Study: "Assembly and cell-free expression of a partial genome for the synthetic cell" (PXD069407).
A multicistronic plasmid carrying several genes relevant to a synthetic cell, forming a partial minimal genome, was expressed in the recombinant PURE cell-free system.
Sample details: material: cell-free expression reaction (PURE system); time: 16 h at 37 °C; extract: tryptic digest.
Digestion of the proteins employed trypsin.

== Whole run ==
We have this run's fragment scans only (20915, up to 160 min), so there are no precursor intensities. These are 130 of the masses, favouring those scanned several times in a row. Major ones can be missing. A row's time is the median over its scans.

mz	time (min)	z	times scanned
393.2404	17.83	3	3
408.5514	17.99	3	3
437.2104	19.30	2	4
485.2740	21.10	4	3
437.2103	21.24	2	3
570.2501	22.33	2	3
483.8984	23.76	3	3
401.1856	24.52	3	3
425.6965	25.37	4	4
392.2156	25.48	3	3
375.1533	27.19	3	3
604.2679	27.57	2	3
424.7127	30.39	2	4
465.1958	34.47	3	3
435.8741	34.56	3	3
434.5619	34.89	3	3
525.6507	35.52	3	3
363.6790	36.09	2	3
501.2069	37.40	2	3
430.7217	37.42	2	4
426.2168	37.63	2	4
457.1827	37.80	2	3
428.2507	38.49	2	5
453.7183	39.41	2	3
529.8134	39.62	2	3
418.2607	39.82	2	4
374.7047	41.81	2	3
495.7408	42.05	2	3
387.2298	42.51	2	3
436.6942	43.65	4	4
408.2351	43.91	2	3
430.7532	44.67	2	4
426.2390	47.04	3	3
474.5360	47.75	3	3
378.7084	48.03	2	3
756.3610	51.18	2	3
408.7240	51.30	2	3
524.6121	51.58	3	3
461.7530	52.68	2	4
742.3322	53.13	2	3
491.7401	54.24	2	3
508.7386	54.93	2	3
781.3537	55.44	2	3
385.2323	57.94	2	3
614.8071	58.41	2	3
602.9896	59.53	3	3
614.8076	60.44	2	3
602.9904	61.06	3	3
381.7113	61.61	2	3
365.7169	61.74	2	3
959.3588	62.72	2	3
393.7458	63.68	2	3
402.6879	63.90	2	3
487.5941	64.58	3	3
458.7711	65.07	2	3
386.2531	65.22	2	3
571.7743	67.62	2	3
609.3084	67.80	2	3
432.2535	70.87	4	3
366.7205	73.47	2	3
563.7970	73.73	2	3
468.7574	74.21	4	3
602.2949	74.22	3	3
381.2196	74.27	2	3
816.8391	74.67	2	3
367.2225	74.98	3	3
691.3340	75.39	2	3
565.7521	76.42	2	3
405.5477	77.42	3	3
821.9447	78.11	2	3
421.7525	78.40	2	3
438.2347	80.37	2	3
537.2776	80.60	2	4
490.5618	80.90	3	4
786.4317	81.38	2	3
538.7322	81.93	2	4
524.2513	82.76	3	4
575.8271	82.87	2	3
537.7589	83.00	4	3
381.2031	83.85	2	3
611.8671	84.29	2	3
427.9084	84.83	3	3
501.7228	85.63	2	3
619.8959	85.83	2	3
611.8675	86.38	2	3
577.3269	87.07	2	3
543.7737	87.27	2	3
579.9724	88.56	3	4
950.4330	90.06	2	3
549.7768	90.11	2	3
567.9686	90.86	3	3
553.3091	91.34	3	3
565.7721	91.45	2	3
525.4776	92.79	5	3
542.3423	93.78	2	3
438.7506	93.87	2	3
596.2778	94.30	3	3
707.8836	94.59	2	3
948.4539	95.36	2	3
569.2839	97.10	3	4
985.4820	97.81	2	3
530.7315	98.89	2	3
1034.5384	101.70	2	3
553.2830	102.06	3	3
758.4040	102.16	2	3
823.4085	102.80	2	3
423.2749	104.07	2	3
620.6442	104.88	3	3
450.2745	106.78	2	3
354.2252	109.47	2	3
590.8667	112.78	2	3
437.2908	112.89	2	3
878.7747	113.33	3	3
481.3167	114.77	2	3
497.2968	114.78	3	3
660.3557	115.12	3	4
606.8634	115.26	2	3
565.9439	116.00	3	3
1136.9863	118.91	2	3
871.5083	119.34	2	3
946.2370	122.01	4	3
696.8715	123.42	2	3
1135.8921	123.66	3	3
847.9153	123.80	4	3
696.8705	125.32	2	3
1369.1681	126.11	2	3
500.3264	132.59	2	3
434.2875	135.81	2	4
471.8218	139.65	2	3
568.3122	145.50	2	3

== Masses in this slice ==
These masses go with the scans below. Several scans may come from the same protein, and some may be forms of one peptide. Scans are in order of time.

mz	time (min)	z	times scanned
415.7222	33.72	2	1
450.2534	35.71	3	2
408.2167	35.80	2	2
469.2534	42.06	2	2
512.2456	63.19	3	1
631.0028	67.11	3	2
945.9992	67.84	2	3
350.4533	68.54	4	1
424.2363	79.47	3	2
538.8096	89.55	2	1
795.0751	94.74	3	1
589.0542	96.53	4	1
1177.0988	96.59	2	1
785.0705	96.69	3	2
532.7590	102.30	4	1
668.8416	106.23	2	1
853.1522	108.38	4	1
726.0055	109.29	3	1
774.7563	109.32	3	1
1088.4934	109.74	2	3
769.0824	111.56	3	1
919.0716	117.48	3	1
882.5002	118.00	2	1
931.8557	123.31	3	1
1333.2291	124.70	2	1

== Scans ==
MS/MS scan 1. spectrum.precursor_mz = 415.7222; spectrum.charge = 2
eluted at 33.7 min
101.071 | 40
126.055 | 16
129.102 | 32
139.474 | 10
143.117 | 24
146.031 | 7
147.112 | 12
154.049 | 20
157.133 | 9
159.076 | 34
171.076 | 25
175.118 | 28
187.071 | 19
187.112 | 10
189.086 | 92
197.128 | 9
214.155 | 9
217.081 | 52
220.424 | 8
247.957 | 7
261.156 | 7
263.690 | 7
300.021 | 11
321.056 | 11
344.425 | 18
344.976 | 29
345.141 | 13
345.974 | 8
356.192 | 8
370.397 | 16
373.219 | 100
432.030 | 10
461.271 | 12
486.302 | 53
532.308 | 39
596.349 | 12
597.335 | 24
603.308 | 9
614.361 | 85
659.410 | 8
Assignment: SEQLPTR (99%)
Source protein: 33 kDa chaperonin (hslO, P0A6Y7, Escherichia coli)
Peak assignments:
- Q immonium, 101.07
- y1, 175.12
- a2, 189.09
- b2, 217.08
- b3, 345.14
- y3-NH3, 356.19
- y3, 373.22
- y4, 486.30
- y5-H2O, 596.35
- y5-NH3, 597.34
- y5, 614.36

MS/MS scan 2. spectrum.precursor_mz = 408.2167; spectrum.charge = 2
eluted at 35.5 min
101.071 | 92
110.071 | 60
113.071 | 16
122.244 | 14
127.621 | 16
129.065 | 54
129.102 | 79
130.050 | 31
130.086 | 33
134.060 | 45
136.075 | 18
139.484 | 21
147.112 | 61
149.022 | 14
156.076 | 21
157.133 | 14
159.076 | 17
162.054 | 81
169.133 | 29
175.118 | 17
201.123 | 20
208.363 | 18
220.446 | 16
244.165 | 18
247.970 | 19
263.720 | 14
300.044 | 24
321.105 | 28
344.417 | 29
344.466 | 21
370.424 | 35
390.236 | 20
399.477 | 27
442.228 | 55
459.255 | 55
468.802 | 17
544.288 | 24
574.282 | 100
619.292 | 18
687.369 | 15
Assignment: QLTDNPK (95%)
Source protein: Coupling protein TraD (traD, P09130, Escherichia coli)
Peak assignments:
- a1, 101.07
- y1-H2O, 129.10
- y1-NH3, 130.09
- y1, 147.11
- y2, 244.17
- y5, 574.28
- y6, 687.37

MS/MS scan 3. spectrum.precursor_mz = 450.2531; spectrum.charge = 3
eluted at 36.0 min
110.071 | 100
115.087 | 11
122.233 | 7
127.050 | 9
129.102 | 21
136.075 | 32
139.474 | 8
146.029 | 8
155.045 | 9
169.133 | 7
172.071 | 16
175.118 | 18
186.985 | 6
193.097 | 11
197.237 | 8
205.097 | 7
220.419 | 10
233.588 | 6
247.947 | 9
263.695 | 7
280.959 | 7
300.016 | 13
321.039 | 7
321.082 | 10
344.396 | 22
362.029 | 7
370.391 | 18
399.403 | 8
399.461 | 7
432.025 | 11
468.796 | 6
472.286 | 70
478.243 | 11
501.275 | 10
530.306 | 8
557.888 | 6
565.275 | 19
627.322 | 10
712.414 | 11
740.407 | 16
Assignment: RIENGGLHPVTR (90%)
Source protein: Phenylalanine--tRNA ligase alpha subunit (pheS, P08312, Escherichia coli)
Peak assignments:
- H immonium, 110.07
- y1, 175.12
- y4, 472.29
- b6, 627.32
- a7, 712.41
- b7, 740.41

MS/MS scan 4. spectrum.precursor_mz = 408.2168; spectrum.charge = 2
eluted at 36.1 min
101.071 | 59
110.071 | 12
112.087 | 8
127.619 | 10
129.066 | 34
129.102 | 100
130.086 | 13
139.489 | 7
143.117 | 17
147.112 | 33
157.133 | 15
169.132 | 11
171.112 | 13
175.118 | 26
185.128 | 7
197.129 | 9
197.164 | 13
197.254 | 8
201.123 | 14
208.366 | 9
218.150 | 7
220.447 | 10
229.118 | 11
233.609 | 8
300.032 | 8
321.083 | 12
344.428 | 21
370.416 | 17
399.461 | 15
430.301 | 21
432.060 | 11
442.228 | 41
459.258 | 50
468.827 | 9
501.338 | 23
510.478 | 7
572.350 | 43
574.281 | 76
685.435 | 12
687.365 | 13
The same precursor as scan 2. Recurring here: that scan's y1, y5 and y6.
Assignment: QLTDNPK (90%)
Source protein: Coupling protein TraD (traD, P09130, Escherichia coli)
Peak assignments:
- a1, 101.07
- y1-H2O, 129.10
- y1-NH3, 130.09
- y1, 147.11
- y5, 574.28
- y6, 687.37

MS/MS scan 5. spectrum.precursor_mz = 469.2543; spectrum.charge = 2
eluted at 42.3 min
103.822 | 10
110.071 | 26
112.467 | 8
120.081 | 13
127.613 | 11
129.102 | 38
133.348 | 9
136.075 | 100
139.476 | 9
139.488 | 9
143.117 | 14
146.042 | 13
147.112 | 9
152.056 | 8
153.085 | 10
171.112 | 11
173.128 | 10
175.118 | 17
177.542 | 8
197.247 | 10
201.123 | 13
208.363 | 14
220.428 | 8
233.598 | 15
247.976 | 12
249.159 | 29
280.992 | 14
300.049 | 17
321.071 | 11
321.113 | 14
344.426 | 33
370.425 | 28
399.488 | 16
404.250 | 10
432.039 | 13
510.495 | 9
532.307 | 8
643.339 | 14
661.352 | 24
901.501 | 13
Assignment: YIEQGLSK (99%)
Source protein: Glycine betaine/proline betaine transport system ATP-binding protein ProV (proV, P14175, Escherichia coli)
Peak assignments:
- y1-H2O, 129.10
- Y immonium, 136.08
- y1, 147.11
- a2, 249.16
- y4, 404.25
- y5, 532.31
- y6-H2O, 643.34
- y6, 661.35

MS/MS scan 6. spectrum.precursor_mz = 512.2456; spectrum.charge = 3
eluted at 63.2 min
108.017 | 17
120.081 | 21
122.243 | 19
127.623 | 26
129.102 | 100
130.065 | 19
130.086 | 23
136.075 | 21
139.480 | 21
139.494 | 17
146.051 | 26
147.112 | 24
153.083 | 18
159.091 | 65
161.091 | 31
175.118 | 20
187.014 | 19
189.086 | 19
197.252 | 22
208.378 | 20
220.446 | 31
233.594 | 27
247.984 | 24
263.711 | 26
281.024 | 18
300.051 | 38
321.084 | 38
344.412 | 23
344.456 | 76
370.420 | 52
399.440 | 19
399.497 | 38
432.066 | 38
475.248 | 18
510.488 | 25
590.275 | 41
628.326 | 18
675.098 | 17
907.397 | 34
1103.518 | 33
Assignment: TSDKPVWMDQAEK (99%)
Source protein: Uncharacterized protein YbfA (ybfA, P0AAU3, Escherichia coli)
Peak assignments:
- y1-H2O, 129.10
- y2-NH3++, 130.07
- y1-NH3, 130.09
- y1, 147.11
- W immonium, 159.09
- a2, 161.09
- b2, 189.09
- y4, 475.25
- y5, 590.28
- b6, 628.33
- y7, 907.40
- y9, 1103.52

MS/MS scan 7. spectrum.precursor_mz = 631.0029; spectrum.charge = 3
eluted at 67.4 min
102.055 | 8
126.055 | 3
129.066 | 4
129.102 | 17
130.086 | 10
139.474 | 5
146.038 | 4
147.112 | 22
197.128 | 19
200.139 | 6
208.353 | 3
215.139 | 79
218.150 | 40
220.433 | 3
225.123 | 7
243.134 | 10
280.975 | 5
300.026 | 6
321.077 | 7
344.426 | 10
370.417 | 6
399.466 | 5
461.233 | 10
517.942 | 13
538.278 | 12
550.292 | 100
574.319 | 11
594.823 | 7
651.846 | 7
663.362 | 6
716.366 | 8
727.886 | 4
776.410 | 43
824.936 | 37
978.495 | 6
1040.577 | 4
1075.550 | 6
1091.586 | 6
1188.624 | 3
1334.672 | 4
Assignment: ELPPEERPAAGAVINEAK (99%)
Source protein: Phenylalanine--tRNA ligase alpha subunit (pheS, P08312, Escherichia coli)
Peak assignments:
- a1, 102.06
- AG internal, 129.07
- y1-H2O, 129.10
- y1-NH3, 130.09
- y1, 147.11
- y2-H2O, 200.14
- a2, 215.14
- y2, 218.15
- b2-H2O, 225.12
- b2, 243.13
- y4, 461.23
- y15+++, 517.94
- y16+++, 550.29
- y5, 574.32
- y13++, 663.36
- y14++, 727.89
- y15++, 776.41
- y16++, 824.94
- y11, 1040.58

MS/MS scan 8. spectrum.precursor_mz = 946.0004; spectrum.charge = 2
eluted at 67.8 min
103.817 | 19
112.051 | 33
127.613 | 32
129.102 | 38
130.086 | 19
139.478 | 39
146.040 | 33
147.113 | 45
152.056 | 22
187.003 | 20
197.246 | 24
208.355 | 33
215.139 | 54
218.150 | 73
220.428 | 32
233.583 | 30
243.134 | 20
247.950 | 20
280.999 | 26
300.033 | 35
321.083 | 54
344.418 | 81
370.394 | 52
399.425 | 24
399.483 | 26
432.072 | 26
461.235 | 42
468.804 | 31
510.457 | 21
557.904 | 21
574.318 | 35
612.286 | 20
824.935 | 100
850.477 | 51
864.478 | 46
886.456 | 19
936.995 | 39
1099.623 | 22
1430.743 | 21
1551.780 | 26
Same neutral mass as scan 7, at another charge and at about the same time. Recurring here: scan 7's b2, y1, y2, y4, y5 and y16++.
Assignment: ELPPEERPAAGAVINEAK (90%)
Source protein: Phenylalanine--tRNA ligase alpha subunit (pheS, P08312, Escherichia coli)
Peak assignments:
- y1-H2O, 129.10
- y1-NH3, 130.09
- y1, 147.11
- a2, 215.14
- y2, 218.15
- b2, 243.13
- y4, 461.24
- y5, 574.32
- y16++, 824.94
- parent-H2O++, 937.00

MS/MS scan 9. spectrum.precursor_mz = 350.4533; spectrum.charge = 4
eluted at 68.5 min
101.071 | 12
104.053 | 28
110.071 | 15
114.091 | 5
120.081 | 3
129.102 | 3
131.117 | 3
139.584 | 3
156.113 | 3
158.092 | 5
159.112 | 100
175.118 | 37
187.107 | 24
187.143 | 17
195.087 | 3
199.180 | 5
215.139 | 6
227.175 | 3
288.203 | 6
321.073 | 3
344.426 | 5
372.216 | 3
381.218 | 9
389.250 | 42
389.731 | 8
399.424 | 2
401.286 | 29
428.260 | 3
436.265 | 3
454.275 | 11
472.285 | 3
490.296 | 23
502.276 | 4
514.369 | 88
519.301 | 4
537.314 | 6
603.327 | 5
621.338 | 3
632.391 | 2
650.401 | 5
Assignment: KGHLTLQMTTLR (99%)
Source protein: Phenylalanine--tRNA ligase alpha subunit (pheS, P08312, Escherichia coli)
Peak assignments:
- Q immonium, 101.07
- M immonium, 104.05
- H immonium, 110.07
- y1-NH3, 158.09
- y1, 175.12
- y2, 288.20
- b7-NH3++, 381.22
- y3, 389.25
- b7++, 389.73
- b4, 436.27
- y4-H2O, 472.29
- y4, 490.30
- b5-H2O, 519.30
- b5, 537.31
- y5-H2O, 603.33
- y5, 621.34
- b6-H2O, 632.39
- b6, 650.40

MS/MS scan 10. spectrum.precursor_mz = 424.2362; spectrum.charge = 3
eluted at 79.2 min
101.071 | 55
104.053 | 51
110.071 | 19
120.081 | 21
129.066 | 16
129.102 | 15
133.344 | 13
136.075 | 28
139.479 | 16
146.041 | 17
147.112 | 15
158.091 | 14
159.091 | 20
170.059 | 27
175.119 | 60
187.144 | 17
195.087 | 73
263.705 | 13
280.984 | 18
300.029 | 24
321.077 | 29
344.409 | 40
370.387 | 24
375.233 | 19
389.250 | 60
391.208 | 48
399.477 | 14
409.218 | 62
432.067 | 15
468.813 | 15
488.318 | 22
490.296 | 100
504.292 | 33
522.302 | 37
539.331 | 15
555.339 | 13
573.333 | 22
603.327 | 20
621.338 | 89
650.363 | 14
Against scan 9, the neutral mass is about 128.10 Da lighter. Recurring here: scan 9's y1, y3, y4 and y5. Shifted by that mass: that scan's b5 to 409.22 (b4 here), b6 to 522.30 (b5 here).
Assignment: GHLTLQMTTLR (99%)
Source protein: Phenylalanine--tRNA ligase alpha subunit (pheS, P08312, Escherichia coli)
Peak assignments:
- Q immonium, 101.07
- M immonium, 104.05
- H immonium, 110.07
- y1-NH3, 158.09
- y1, 175.12
- b2, 195.09
- y3, 389.25
- b7++, 391.21
- b4, 409.22
- y4, 490.30
- b5-H2O, 504.29
- b5, 522.30
- y5-H2O, 603.33
- y5, 621.34
- b6, 650.36

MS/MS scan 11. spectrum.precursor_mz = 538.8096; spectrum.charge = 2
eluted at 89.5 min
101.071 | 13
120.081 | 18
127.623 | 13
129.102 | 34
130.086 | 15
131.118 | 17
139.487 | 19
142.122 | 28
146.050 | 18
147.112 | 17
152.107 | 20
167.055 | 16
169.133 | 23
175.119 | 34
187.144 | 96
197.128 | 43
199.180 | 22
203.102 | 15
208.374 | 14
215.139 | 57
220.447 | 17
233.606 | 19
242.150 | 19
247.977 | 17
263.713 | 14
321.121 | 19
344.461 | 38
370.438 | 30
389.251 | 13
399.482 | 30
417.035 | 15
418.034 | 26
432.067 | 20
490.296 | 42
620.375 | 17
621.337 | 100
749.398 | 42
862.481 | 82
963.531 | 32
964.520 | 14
Relative to scan 10, this peptide measures about 194.08 Da lighter. Recurring here: that scan's y1, y3, y4 and y5. Shifted by that mass: scan 10's b4 to 215.14 (b2 here).
Assignment: LTLQMTTLR (99%)
Source protein: Phenylalanine--tRNA ligase alpha subunit (pheS, P08312, Escherichia coli)
Peak assignments:
- Q immonium, 101.07
- y1, 175.12
- a2, 187.14
- b2-H2O, 197.13
- TT internal, 203.10
- b2, 215.14
- LQ internal, 242.15
- y3, 389.25
- y4, 490.30
- y5, 621.34
- y6, 749.40
- y7, 862.48
- y8, 963.53

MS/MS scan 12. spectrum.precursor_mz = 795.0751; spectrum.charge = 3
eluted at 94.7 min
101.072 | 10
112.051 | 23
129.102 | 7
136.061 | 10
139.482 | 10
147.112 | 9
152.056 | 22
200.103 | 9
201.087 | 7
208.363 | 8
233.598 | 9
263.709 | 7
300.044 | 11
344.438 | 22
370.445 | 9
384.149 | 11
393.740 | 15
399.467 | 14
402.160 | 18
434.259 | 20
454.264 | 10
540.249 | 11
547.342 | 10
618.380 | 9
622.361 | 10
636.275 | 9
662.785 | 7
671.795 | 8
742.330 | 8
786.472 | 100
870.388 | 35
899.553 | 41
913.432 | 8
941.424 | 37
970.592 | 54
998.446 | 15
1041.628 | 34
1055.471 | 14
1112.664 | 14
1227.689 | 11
Assignment: GGGRPDMAQAGGTDAAALPAALTSVK (75%)
Peak assignments:
- Q immonium, 101.07
- y1-H2O, 129.10
- y1, 147.11
- AQ internal, 200.10
- y8++, 393.74
- y4, 434.26
- PAALT internal, 454.26
- b6, 540.25
- y5, 547.34
- y6, 618.38
- b14++, 636.28
- b15-H2O++, 662.79
- b15++, 671.80
- b8, 742.33
- y8, 786.47
- b9, 870.39
- y9, 899.55
- a10, 913.43
- b10, 941.42
- y10, 970.59
- b11, 998.45
- y11, 1041.63
- b12, 1055.47
- y12, 1112.66
- y13, 1227.69

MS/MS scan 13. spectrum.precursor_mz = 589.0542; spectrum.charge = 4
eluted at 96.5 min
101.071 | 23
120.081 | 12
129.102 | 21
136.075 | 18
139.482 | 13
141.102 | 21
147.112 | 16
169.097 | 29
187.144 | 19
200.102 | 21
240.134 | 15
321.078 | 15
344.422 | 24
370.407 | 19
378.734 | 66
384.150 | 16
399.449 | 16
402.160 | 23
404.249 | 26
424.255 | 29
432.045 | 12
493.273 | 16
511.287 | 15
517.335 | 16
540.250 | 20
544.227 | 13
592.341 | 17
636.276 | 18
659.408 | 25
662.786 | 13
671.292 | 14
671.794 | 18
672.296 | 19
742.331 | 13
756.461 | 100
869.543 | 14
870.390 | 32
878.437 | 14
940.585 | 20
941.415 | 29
Assignment: GGGRPDMAQAGGTDAAALPAALASVK (99%)
Source protein: Alanine--tRNA ligase (alaS, P00957, Escherichia coli)
Peak assignments:
- Q immonium, 101.07
- y1-H2O, 129.10
- PA-CO internal, 141.10
- y1, 147.11
- PA internal, 169.10
- AQ internal, 200.10
- PAA internal, 240.13
- y8++, 378.73
- y4, 404.25
- PAALA internal, 424.26
- PAALAS internal, 511.29
- y5, 517.34
- b6, 540.25
- b14++, 636.28
- y7, 659.41
- b15-H2O++, 662.79
- b7, 671.29
- b15++, 671.79
- b15++ iso1, 672.30
- b8, 742.33
- y8, 756.46
- y9, 869.54
- b9, 870.39
- y10, 940.59
- b10, 941.42

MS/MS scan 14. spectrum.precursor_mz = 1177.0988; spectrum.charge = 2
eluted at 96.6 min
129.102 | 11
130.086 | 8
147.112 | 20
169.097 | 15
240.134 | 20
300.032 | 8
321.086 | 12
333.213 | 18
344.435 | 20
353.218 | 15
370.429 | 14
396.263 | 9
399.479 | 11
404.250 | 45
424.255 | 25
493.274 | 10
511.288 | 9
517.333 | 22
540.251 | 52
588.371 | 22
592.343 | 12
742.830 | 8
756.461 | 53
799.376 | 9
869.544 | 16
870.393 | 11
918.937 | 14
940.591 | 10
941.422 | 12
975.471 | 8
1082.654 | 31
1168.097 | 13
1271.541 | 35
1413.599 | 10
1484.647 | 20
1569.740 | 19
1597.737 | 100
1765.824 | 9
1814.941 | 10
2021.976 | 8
The same neutral mass as scan 13, at another charge and at about the same time. Shared peaks include scan 13's b6, b9, b10, y1, y4, y5, y8 and y9.
Assignment: GGGRPDMAQAGGTDAAALPAALASVK (90%)
Source protein: Alanine--tRNA ligase (alaS, P00957, Escherichia coli)
Peak assignments:
- y1-H2O, 129.10
- y1-NH3, 130.09
- y1, 147.11
- PA internal, 169.10
- PAA internal, 240.13
- y3, 333.21
- AALP internal, 353.22
- y4, 404.25
- PAALA internal, 424.26
- PAALAS internal, 511.29
- y5, 517.33
- b6, 540.25
- y6, 588.37
- b17++, 742.83
- y8, 756.46
- b18++, 799.38
- y9, 869.54
- b9, 870.39
- b21++, 918.94
- b10, 941.42
- b22++, 975.47
- y12, 1082.65
- parent-H2O++, 1168.10
- b14, 1271.54
- b17, 1484.65
- a18, 1569.74
- b18, 1597.74
- b20, 1765.82

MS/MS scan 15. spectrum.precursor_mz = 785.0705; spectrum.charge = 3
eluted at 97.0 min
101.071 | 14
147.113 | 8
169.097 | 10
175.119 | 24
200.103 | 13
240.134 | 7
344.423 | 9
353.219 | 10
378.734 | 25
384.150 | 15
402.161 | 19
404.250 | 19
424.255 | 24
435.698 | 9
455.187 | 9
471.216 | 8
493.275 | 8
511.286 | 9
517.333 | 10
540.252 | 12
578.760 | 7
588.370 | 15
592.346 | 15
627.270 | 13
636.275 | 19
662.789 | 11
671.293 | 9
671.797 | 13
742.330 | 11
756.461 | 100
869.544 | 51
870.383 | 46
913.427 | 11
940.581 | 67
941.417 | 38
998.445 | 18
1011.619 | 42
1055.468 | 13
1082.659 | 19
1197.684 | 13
Same neutral mass as scan 13, in a different charge state and at about the same time. The peaks in common include scan 13's b15++, y1, y4, y5, y8, y8++, y9 and y10.
Assignment: GGGRPDMAQAGGTDAAALPAALASVK (99%)
Source protein: Alanine--tRNA ligase (alaS, P00957, Escherichia coli)
Peak assignments:
- Q immonium, 101.07
- y1, 147.11
- PA internal, 169.10
- AQ internal, 200.10
- PAA internal, 240.13
- AALP internal, 353.22
- y8++, 378.73
- y4, 404.25
- PAALA internal, 424.26
- b9++, 435.70
- b10++, 471.22
- PAALAS internal, 511.29
- y5, 517.33
- b6, 540.25
- b13++, 578.76
- y6, 588.37
- b14-H2O++, 627.27
- b14++, 636.28
- b15-H2O++, 662.79
- b7, 671.29
- b15++, 671.80
- b8, 742.33
- y8, 756.46
- y9, 869.54
- b9, 870.38
- a10, 913.43
- y10, 940.58
- b10, 941.42
- b11, 998.45
- y11, 1011.62
- b12, 1055.47
- y12, 1082.66
- y13, 1197.68

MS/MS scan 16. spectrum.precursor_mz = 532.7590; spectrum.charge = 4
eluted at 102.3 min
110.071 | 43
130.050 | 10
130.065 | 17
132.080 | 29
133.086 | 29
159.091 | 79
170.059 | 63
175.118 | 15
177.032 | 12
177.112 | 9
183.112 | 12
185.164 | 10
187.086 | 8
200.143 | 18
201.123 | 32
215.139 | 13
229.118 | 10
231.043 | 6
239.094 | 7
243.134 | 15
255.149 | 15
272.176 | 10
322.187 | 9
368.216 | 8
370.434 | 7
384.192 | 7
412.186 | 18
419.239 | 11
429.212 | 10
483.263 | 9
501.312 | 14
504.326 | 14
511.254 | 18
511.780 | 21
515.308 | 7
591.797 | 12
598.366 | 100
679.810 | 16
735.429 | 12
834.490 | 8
Assignment: WLEVLGC[+305.0682]GMVHPNVLR (70%)
Source protein: Phenylalanine--tRNA ligase alpha subunit (pheS, P08312, Escherichia coli), if the peptide is right
Peak assignments:
- H immonium, 110.07
- W immonium, 159.09
- y1, 175.12
- EV-CO internal, 201.12
- LE-CO internal, 215.14
- EV internal, 229.12
- LE internal, 243.13
- a2, 272.18
- y6++, 368.22
- b3, 429.21
- y8++, 483.26
- y4, 501.31
- y9++, 511.78
- y5, 598.37
- y6, 735.43
- y7, 834.49

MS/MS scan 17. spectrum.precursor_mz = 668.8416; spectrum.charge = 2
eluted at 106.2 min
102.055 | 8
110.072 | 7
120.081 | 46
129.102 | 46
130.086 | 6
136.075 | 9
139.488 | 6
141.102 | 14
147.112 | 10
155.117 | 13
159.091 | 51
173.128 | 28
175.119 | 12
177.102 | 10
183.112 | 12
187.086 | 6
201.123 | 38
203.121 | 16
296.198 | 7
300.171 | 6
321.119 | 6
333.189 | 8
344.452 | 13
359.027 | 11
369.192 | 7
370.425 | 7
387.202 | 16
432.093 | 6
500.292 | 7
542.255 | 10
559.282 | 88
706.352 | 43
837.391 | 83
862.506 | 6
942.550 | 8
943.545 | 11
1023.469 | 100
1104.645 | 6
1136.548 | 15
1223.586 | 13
Assignment: ISIWMFPEGTR (99%)
Source protein: 1-acyl-sn-glycerol-3-phosphate acyltransferase (plsC, P26647, Escherichia coli)
Peak assignments:
- E immonium, 102.06
- F immonium, 120.08
- W immonium, 159.09
- a2, 173.13
- y1, 175.12
- b2-H2O, 183.11
- b2, 201.12
- b3-H2O, 296.20
- IW internal, 300.17
- y3, 333.19
- SIW-H2O internal, 369.19
- SIW internal, 387.20
- y5-NH3, 542.26
- y5, 559.28
- y6, 706.35
- y7, 837.39
- y8, 1023.47
- y9, 1136.55
- y10, 1223.59

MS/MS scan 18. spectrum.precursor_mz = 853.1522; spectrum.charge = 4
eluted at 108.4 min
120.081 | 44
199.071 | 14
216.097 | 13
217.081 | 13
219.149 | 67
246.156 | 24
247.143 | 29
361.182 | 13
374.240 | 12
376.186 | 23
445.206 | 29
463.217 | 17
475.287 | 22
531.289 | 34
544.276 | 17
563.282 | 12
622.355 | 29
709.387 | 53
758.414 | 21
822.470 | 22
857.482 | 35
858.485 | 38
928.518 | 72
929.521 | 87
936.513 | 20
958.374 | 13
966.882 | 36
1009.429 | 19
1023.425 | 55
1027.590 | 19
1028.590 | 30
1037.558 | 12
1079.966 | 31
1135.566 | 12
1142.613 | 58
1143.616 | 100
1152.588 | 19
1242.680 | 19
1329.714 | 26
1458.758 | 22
Assignment: NDYDQTHTPMFHQMEGLIVDTNISFTNLK (90%)
Source protein: Phenylalanine--tRNA ligase alpha subunit (pheS, P08312, Escherichia coli)
Peak assignments:
- F immonium, 120.08
- y3, 374.24
- y4, 475.29
- y5, 622.36
- y6, 709.39
- y7, 822.47
- y8, 936.51
- b16-NH3++, 958.37
- b16++, 966.88
- b17++, 1023.43
- y9, 1037.56
- b18++, 1079.97
- y10-NH3, 1135.57
- y10, 1152.59
Looks chimeric with: FVESVDVAVNLGIDAR [z=2] - y2 246.16, b2 247.14, y3 361.18, b3 376.19, b4 463.22, y5 531.29, y7 758.41, y8 857.48, y9 928.52, y10 1027.59, y11 1142.61

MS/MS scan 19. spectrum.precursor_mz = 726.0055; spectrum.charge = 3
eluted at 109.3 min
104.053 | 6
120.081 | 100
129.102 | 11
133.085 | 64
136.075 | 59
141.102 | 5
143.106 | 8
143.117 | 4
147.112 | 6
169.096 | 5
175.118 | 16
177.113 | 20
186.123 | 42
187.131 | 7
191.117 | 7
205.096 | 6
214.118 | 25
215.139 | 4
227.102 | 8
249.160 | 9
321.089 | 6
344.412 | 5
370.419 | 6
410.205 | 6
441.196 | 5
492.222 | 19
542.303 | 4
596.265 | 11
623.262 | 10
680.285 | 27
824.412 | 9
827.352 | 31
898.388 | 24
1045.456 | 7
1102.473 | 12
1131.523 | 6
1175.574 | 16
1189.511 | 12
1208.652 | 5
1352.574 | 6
Assignment: NVGIDPEVYSGFAFGMGMER (90%)
Source protein: Phenylalanine--tRNA ligase alpha subunit (pheS, P08312, Escherichia coli)
Peak assignments:
- M immonium, 104.05
- F immonium, 120.08
- Y immonium, 136.08
- y1, 175.12
- a2, 186.12
- GF internal, 205.10
- b2, 214.12
- PE internal, 227.10
- DPEV internal, 441.20
- y4, 492.22
- y5, 623.26
- y6, 680.29
- b8, 824.41
- y7, 827.35
- y8, 898.39
- y9, 1045.46
- y10, 1102.47
- b11, 1131.52
- y11, 1189.51
- y12, 1352.57

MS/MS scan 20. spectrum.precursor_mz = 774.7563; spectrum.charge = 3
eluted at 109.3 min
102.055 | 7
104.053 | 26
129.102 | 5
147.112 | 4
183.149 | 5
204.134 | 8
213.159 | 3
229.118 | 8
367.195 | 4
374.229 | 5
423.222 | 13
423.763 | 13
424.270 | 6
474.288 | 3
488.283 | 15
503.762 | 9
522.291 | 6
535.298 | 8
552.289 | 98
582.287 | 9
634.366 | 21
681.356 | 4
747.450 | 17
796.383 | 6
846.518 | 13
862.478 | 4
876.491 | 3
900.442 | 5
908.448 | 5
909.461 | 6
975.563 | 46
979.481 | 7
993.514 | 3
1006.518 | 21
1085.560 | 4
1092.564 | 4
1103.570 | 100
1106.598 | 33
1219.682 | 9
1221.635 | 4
Assignment: LHNGLVIVEMLPPIDVSQYGK (99%)
Source protein: 1-acyl-sn-glycerol-3-phosphate acyltransferase (plsC, P26647, Escherichia coli)
Peak assignments:
- E immonium, 102.06
- M immonium, 104.05
- y1-H2O, 129.10
- y1, 147.11
- y2, 204.13
- LV internal, 213.16
- VE internal, 229.12
- y3, 367.20
- b7++, 374.23
- PPID internal, 423.22
- b8++, 423.76
- b9++, 488.28
- y9++, 503.76
- PPIDV internal, 522.29
- b5, 535.30
- y10++, 552.29
- y5, 582.29
- b6, 634.37
- y6, 681.36
- b7, 747.45
- y7, 796.38
- b8, 846.52
- b16-NH3++, 862.48
- y8, 909.46
- b9, 975.56
- y9, 1006.52
- y10-H2O, 1085.56
- y10, 1103.57
- b10, 1106.60
- b11, 1219.68

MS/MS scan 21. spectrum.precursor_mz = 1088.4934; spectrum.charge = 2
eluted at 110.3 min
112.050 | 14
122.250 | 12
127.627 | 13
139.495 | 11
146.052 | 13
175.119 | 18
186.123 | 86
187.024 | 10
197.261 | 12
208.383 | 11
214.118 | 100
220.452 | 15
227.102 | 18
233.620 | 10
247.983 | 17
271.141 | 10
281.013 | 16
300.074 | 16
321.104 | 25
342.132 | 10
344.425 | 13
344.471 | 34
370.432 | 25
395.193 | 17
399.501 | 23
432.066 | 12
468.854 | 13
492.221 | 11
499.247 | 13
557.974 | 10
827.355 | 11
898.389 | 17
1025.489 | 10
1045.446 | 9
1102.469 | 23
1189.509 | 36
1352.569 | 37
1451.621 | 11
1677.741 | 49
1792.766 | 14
Same neutral mass as scan 19, in a different charge state. Recurring here: that scan's y1, y4, y7, y8, y9, y10, y11 and y12.
Assignment: NVGIDPEVYSGFAFGMGMER (99%)
Source protein: Phenylalanine--tRNA ligase alpha subunit (pheS, P08312, Escherichia coli)
Peak assignments:
- y1, 175.12
- a2, 186.12
- b2, 214.12
- PE internal, 227.10
- b3, 271.14
- y4, 492.22
- b5, 499.25
- y7, 827.36
- y8, 898.39
- y9, 1045.45
- y10, 1102.47
- y11, 1189.51
- y12, 1352.57
- y13, 1451.62
- y15, 1677.74
- y16, 1792.77

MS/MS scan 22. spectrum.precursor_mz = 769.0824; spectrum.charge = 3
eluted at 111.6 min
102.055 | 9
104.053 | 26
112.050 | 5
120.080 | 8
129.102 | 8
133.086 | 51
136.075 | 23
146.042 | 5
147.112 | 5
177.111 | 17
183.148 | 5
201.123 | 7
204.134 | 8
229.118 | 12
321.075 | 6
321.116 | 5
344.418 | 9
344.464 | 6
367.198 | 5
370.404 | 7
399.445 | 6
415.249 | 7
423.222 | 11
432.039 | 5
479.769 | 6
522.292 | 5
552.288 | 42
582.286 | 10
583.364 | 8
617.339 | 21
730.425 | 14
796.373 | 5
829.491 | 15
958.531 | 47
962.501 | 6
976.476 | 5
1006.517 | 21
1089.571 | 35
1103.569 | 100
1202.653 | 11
Against scan 20, this peptide measures about 17.02 Da lighter. The peaks in common include that scan's y1, y2, y3, y5, y7, y9, y10 and y10++. Shifted by that mass, divided by the ion's charge: that scan's b6 to 617.34, b7 to 730.43, b8 to 829.49, b8++ to 415.25, b9 to 958.53.
Assignment: LHN[-17.0265]GLVIVEMLPPIDVSQYGK (70%)
Source protein: 1-acyl-sn-glycerol-3-phosphate acyltransferase (plsC, P26647, Escherichia coli), if the peptide is right
Peak assignments:
- E immonium, 102.06
- M immonium, 104.05
- y1-H2O, 129.10
- Y immonium, 136.08
- y1, 147.11
- VE-CO internal, 201.12
- y2, 204.13
- VE internal, 229.12
- y3, 367.20
- b8++, 415.25
- PPID internal, 423.22
- b9++, 479.77
- PPIDV internal, 522.29
- y10++, 552.29
- y5, 582.29
- b6, 617.34
- b7, 730.43
- y7, 796.37
- b8, 829.49
- b9, 958.53
- y9, 1006.52
- b10, 1089.57
- y10, 1103.57
- b11, 1202.65

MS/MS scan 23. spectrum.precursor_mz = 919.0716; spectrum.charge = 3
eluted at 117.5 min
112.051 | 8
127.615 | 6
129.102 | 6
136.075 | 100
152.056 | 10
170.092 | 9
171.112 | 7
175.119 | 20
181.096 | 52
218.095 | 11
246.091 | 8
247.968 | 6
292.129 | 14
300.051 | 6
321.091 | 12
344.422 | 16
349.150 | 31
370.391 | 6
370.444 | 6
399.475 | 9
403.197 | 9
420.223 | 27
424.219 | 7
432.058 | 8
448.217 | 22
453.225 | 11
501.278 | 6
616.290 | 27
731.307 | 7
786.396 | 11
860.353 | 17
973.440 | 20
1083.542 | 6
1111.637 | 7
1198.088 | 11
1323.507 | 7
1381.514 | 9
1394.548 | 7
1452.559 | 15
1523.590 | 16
Assignment: YQGVVGLEGDTLAAC[+305.0682]LEDYFMR (90%)
Source protein: 33 kDa chaperonin (hslO, P0A6Y7, Escherichia coli)
Peak assignments:
- Y immonium, 136.08
- GL internal, 171.11
- y1, 175.12
- b2, 292.13
- b3, 349.15
- a4, 420.22
- b4, 448.22
- y3, 453.23
- y4, 616.29
- y5, 731.31
- y6, 860.35
- y7, 973.44
- y8, 1381.51
- y9, 1452.56
- y10, 1523.59

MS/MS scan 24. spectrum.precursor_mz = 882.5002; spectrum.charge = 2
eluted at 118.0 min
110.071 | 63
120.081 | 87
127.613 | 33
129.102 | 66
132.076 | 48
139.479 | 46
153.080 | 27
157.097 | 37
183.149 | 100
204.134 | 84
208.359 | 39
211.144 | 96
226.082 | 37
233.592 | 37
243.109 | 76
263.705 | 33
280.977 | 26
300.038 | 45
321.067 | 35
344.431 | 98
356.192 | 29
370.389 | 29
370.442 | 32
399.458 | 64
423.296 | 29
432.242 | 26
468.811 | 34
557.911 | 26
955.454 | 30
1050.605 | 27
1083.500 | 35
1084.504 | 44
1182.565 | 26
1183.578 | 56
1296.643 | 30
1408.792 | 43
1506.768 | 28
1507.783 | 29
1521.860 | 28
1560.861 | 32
Assignment: NQLGSTIIVLATVVEGK, carrying a sodium ion in place of a proton (+21.982 Da) at an undetermined site (40%)
Source protein: Alanine--tRNA ligase (alaS, P00957, Escherichia coli), if the peptide is right
Peak assignments:
- y1-H2O, 129.10
- y2, 204.13
- b2-NH3, 226.08
- b2, 243.11
- b3, 356.19
- y10, 1050.61
- y14, 1408.79
- y15, 1521.86
- b15, 1560.86

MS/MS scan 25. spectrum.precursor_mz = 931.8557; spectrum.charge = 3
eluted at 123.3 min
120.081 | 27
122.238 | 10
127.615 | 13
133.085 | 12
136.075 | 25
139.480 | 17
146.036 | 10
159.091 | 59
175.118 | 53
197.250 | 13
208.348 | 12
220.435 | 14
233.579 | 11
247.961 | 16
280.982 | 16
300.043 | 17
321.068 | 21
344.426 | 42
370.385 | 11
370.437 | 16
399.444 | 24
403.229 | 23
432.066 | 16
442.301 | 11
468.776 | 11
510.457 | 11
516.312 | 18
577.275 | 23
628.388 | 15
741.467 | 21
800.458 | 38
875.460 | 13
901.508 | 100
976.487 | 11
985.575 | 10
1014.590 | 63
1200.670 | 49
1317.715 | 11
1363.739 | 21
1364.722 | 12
Assignment: KSLLWIPFFGQLYWLTGNLLIDR (99%)
Source protein: 1-acyl-sn-glycerol-3-phosphate acyltransferase (plsC, P26647, Escherichia coli)
Peak assignments:
- F immonium, 120.08
- Y immonium, 136.08
- W immonium, 159.09
- y1, 175.12
- y3, 403.23
- b4, 442.30
- y4, 516.31
- PFFGQ internal, 577.28
- b5, 628.39
- b6, 741.47
- y7, 800.46
- y8, 901.51
- b8, 985.58
- y9, 1014.59
- y10, 1200.67
- b11, 1317.72
- y11, 1363.74

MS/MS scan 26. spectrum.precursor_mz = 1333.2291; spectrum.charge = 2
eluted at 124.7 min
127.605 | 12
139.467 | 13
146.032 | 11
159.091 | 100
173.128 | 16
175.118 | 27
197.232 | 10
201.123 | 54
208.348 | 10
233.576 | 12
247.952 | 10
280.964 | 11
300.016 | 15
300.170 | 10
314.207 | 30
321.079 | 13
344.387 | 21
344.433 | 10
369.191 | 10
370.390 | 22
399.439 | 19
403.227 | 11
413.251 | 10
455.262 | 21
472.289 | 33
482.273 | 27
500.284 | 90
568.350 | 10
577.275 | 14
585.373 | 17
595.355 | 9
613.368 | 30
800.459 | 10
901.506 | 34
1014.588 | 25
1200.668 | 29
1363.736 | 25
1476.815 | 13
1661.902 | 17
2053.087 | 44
Against scan 25, the neutral mass is about 128.10 Da lighter. The peaks in common include scan 25's y1, y3, y7, y8, y9, y10 and y11. Moved by the same mass: scan 25's b4 to 314.21 (b3 here), b5 to 500.28 (b4 here), b6 to 613.37 (b5 here).
Assignment: SLLWIPFFGQLYWLTGNLLIDR (99%)
Source protein: 1-acyl-sn-glycerol-3-phosphate acyltransferase (plsC, P26647, Escherichia coli)
Peak assignments:
- W immonium, 159.09
- a2, 173.13
- y1, 175.12
- b2, 201.12
- LW internal, 300.17
- b3, 314.21
- y3, 403.23
- LLW internal, 413.25
- a4, 472.29
- b4-H2O, 482.27
- b4, 500.28
- PFFGQ internal, 577.28
- a5, 585.37
- b5-H2O, 595.36
- b5, 613.37
- y7, 800.46
- y8, 901.51
- y9, 1014.59
- y10, 1200.67
- y11, 1363.74
- y12, 1476.82
- y14, 1661.90
- y17, 2053.09

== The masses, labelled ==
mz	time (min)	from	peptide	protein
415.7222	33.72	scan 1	SEQLPTR	hslO
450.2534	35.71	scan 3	RIENGGLHPVTR	pheS
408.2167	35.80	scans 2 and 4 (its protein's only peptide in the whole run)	QLTDNPK	traD (rests on one peptide)
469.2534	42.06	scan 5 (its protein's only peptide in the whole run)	YIEQGLSK	proV (rests on one peptide)
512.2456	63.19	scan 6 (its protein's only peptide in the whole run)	TSDKPVWMDQAEK	ybfA (rests on one peptide)
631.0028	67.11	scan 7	ELPPEERPAAGAVINEAK	pheS
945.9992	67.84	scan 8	ELPPEERPAAGAVINEAK	pheS
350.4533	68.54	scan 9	KGHLTLQMTTLR	pheS
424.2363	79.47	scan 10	GHLTLQMTTLR	pheS
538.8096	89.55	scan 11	LTLQMTTLR	pheS
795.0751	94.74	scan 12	GGGRPDMAQAGGTDAAALPAALTSVK (uncertain)	-
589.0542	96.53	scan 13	GGGRPDMAQAGGTDAAALPAALASVK	alaS
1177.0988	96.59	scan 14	GGGRPDMAQAGGTDAAALPAALASVK	alaS
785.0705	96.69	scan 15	GGGRPDMAQAGGTDAAALPAALASVK	alaS
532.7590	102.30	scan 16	WLEVLGC[+305.0682]GMVHPNVLR (uncertain)	pheS, if the peptide is right
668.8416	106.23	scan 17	ISIWMFPEGTR	plsC
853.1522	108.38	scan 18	NDYDQTHTPMFHQMEGLIVDTNISFTNLK	pheS
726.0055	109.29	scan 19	NVGIDPEVYSGFAFGMGMER	pheS
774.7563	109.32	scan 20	LHNGLVIVEMLPPIDVSQYGK	plsC
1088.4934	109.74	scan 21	NVGIDPEVYSGFAFGMGMER	pheS
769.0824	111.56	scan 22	LHN[-17.0265]GLVIVEMLPPIDVSQYGK (uncertain)	plsC, if the peptide is right
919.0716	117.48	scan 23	YQGVVGLEGDTLAAC[+305.0682]LEDYFMR	hslO
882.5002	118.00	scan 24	NQLGSTIIVLATVVEGK and a sodium ion in place of a proton (+21.982 Da), position not fixed by the fragments (only a guess)	alaS, if the peptide is right
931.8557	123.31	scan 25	KSLLWIPFFGQLYWLTGNLLIDR	plsC
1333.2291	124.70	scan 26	SLLWIPFFGQLYWLTGNLLIDR	plsC

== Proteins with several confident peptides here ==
- Scans 1 and 23: 2 peptides of 33 kDa chaperonin (hslO, P0A6Y7, Escherichia coli). These scans cover residues 125-153 of its 292 residues.
- Scans 3, 7, 8, 9, 10, 11, 18, 19 and 21: 7 peptides of Phenylalanine--tRNA ligase alpha subunit (pheS, P08312, Escherichia coli). These scans cover residues 35-64, 100-111, 196-224 and 282-301 of its 327 residues. Scan 16 may belong here too.
- Scans 17, 20, 25 and 26: 4 peptides of 1-acyl-sn-glycerol-3-phosphate acyltransferase (plsC, P26647, Escherichia coli). These scans cover residues 96-118, 140-150 and 191-211 of its 245 residues. Scan 22 may belong here too.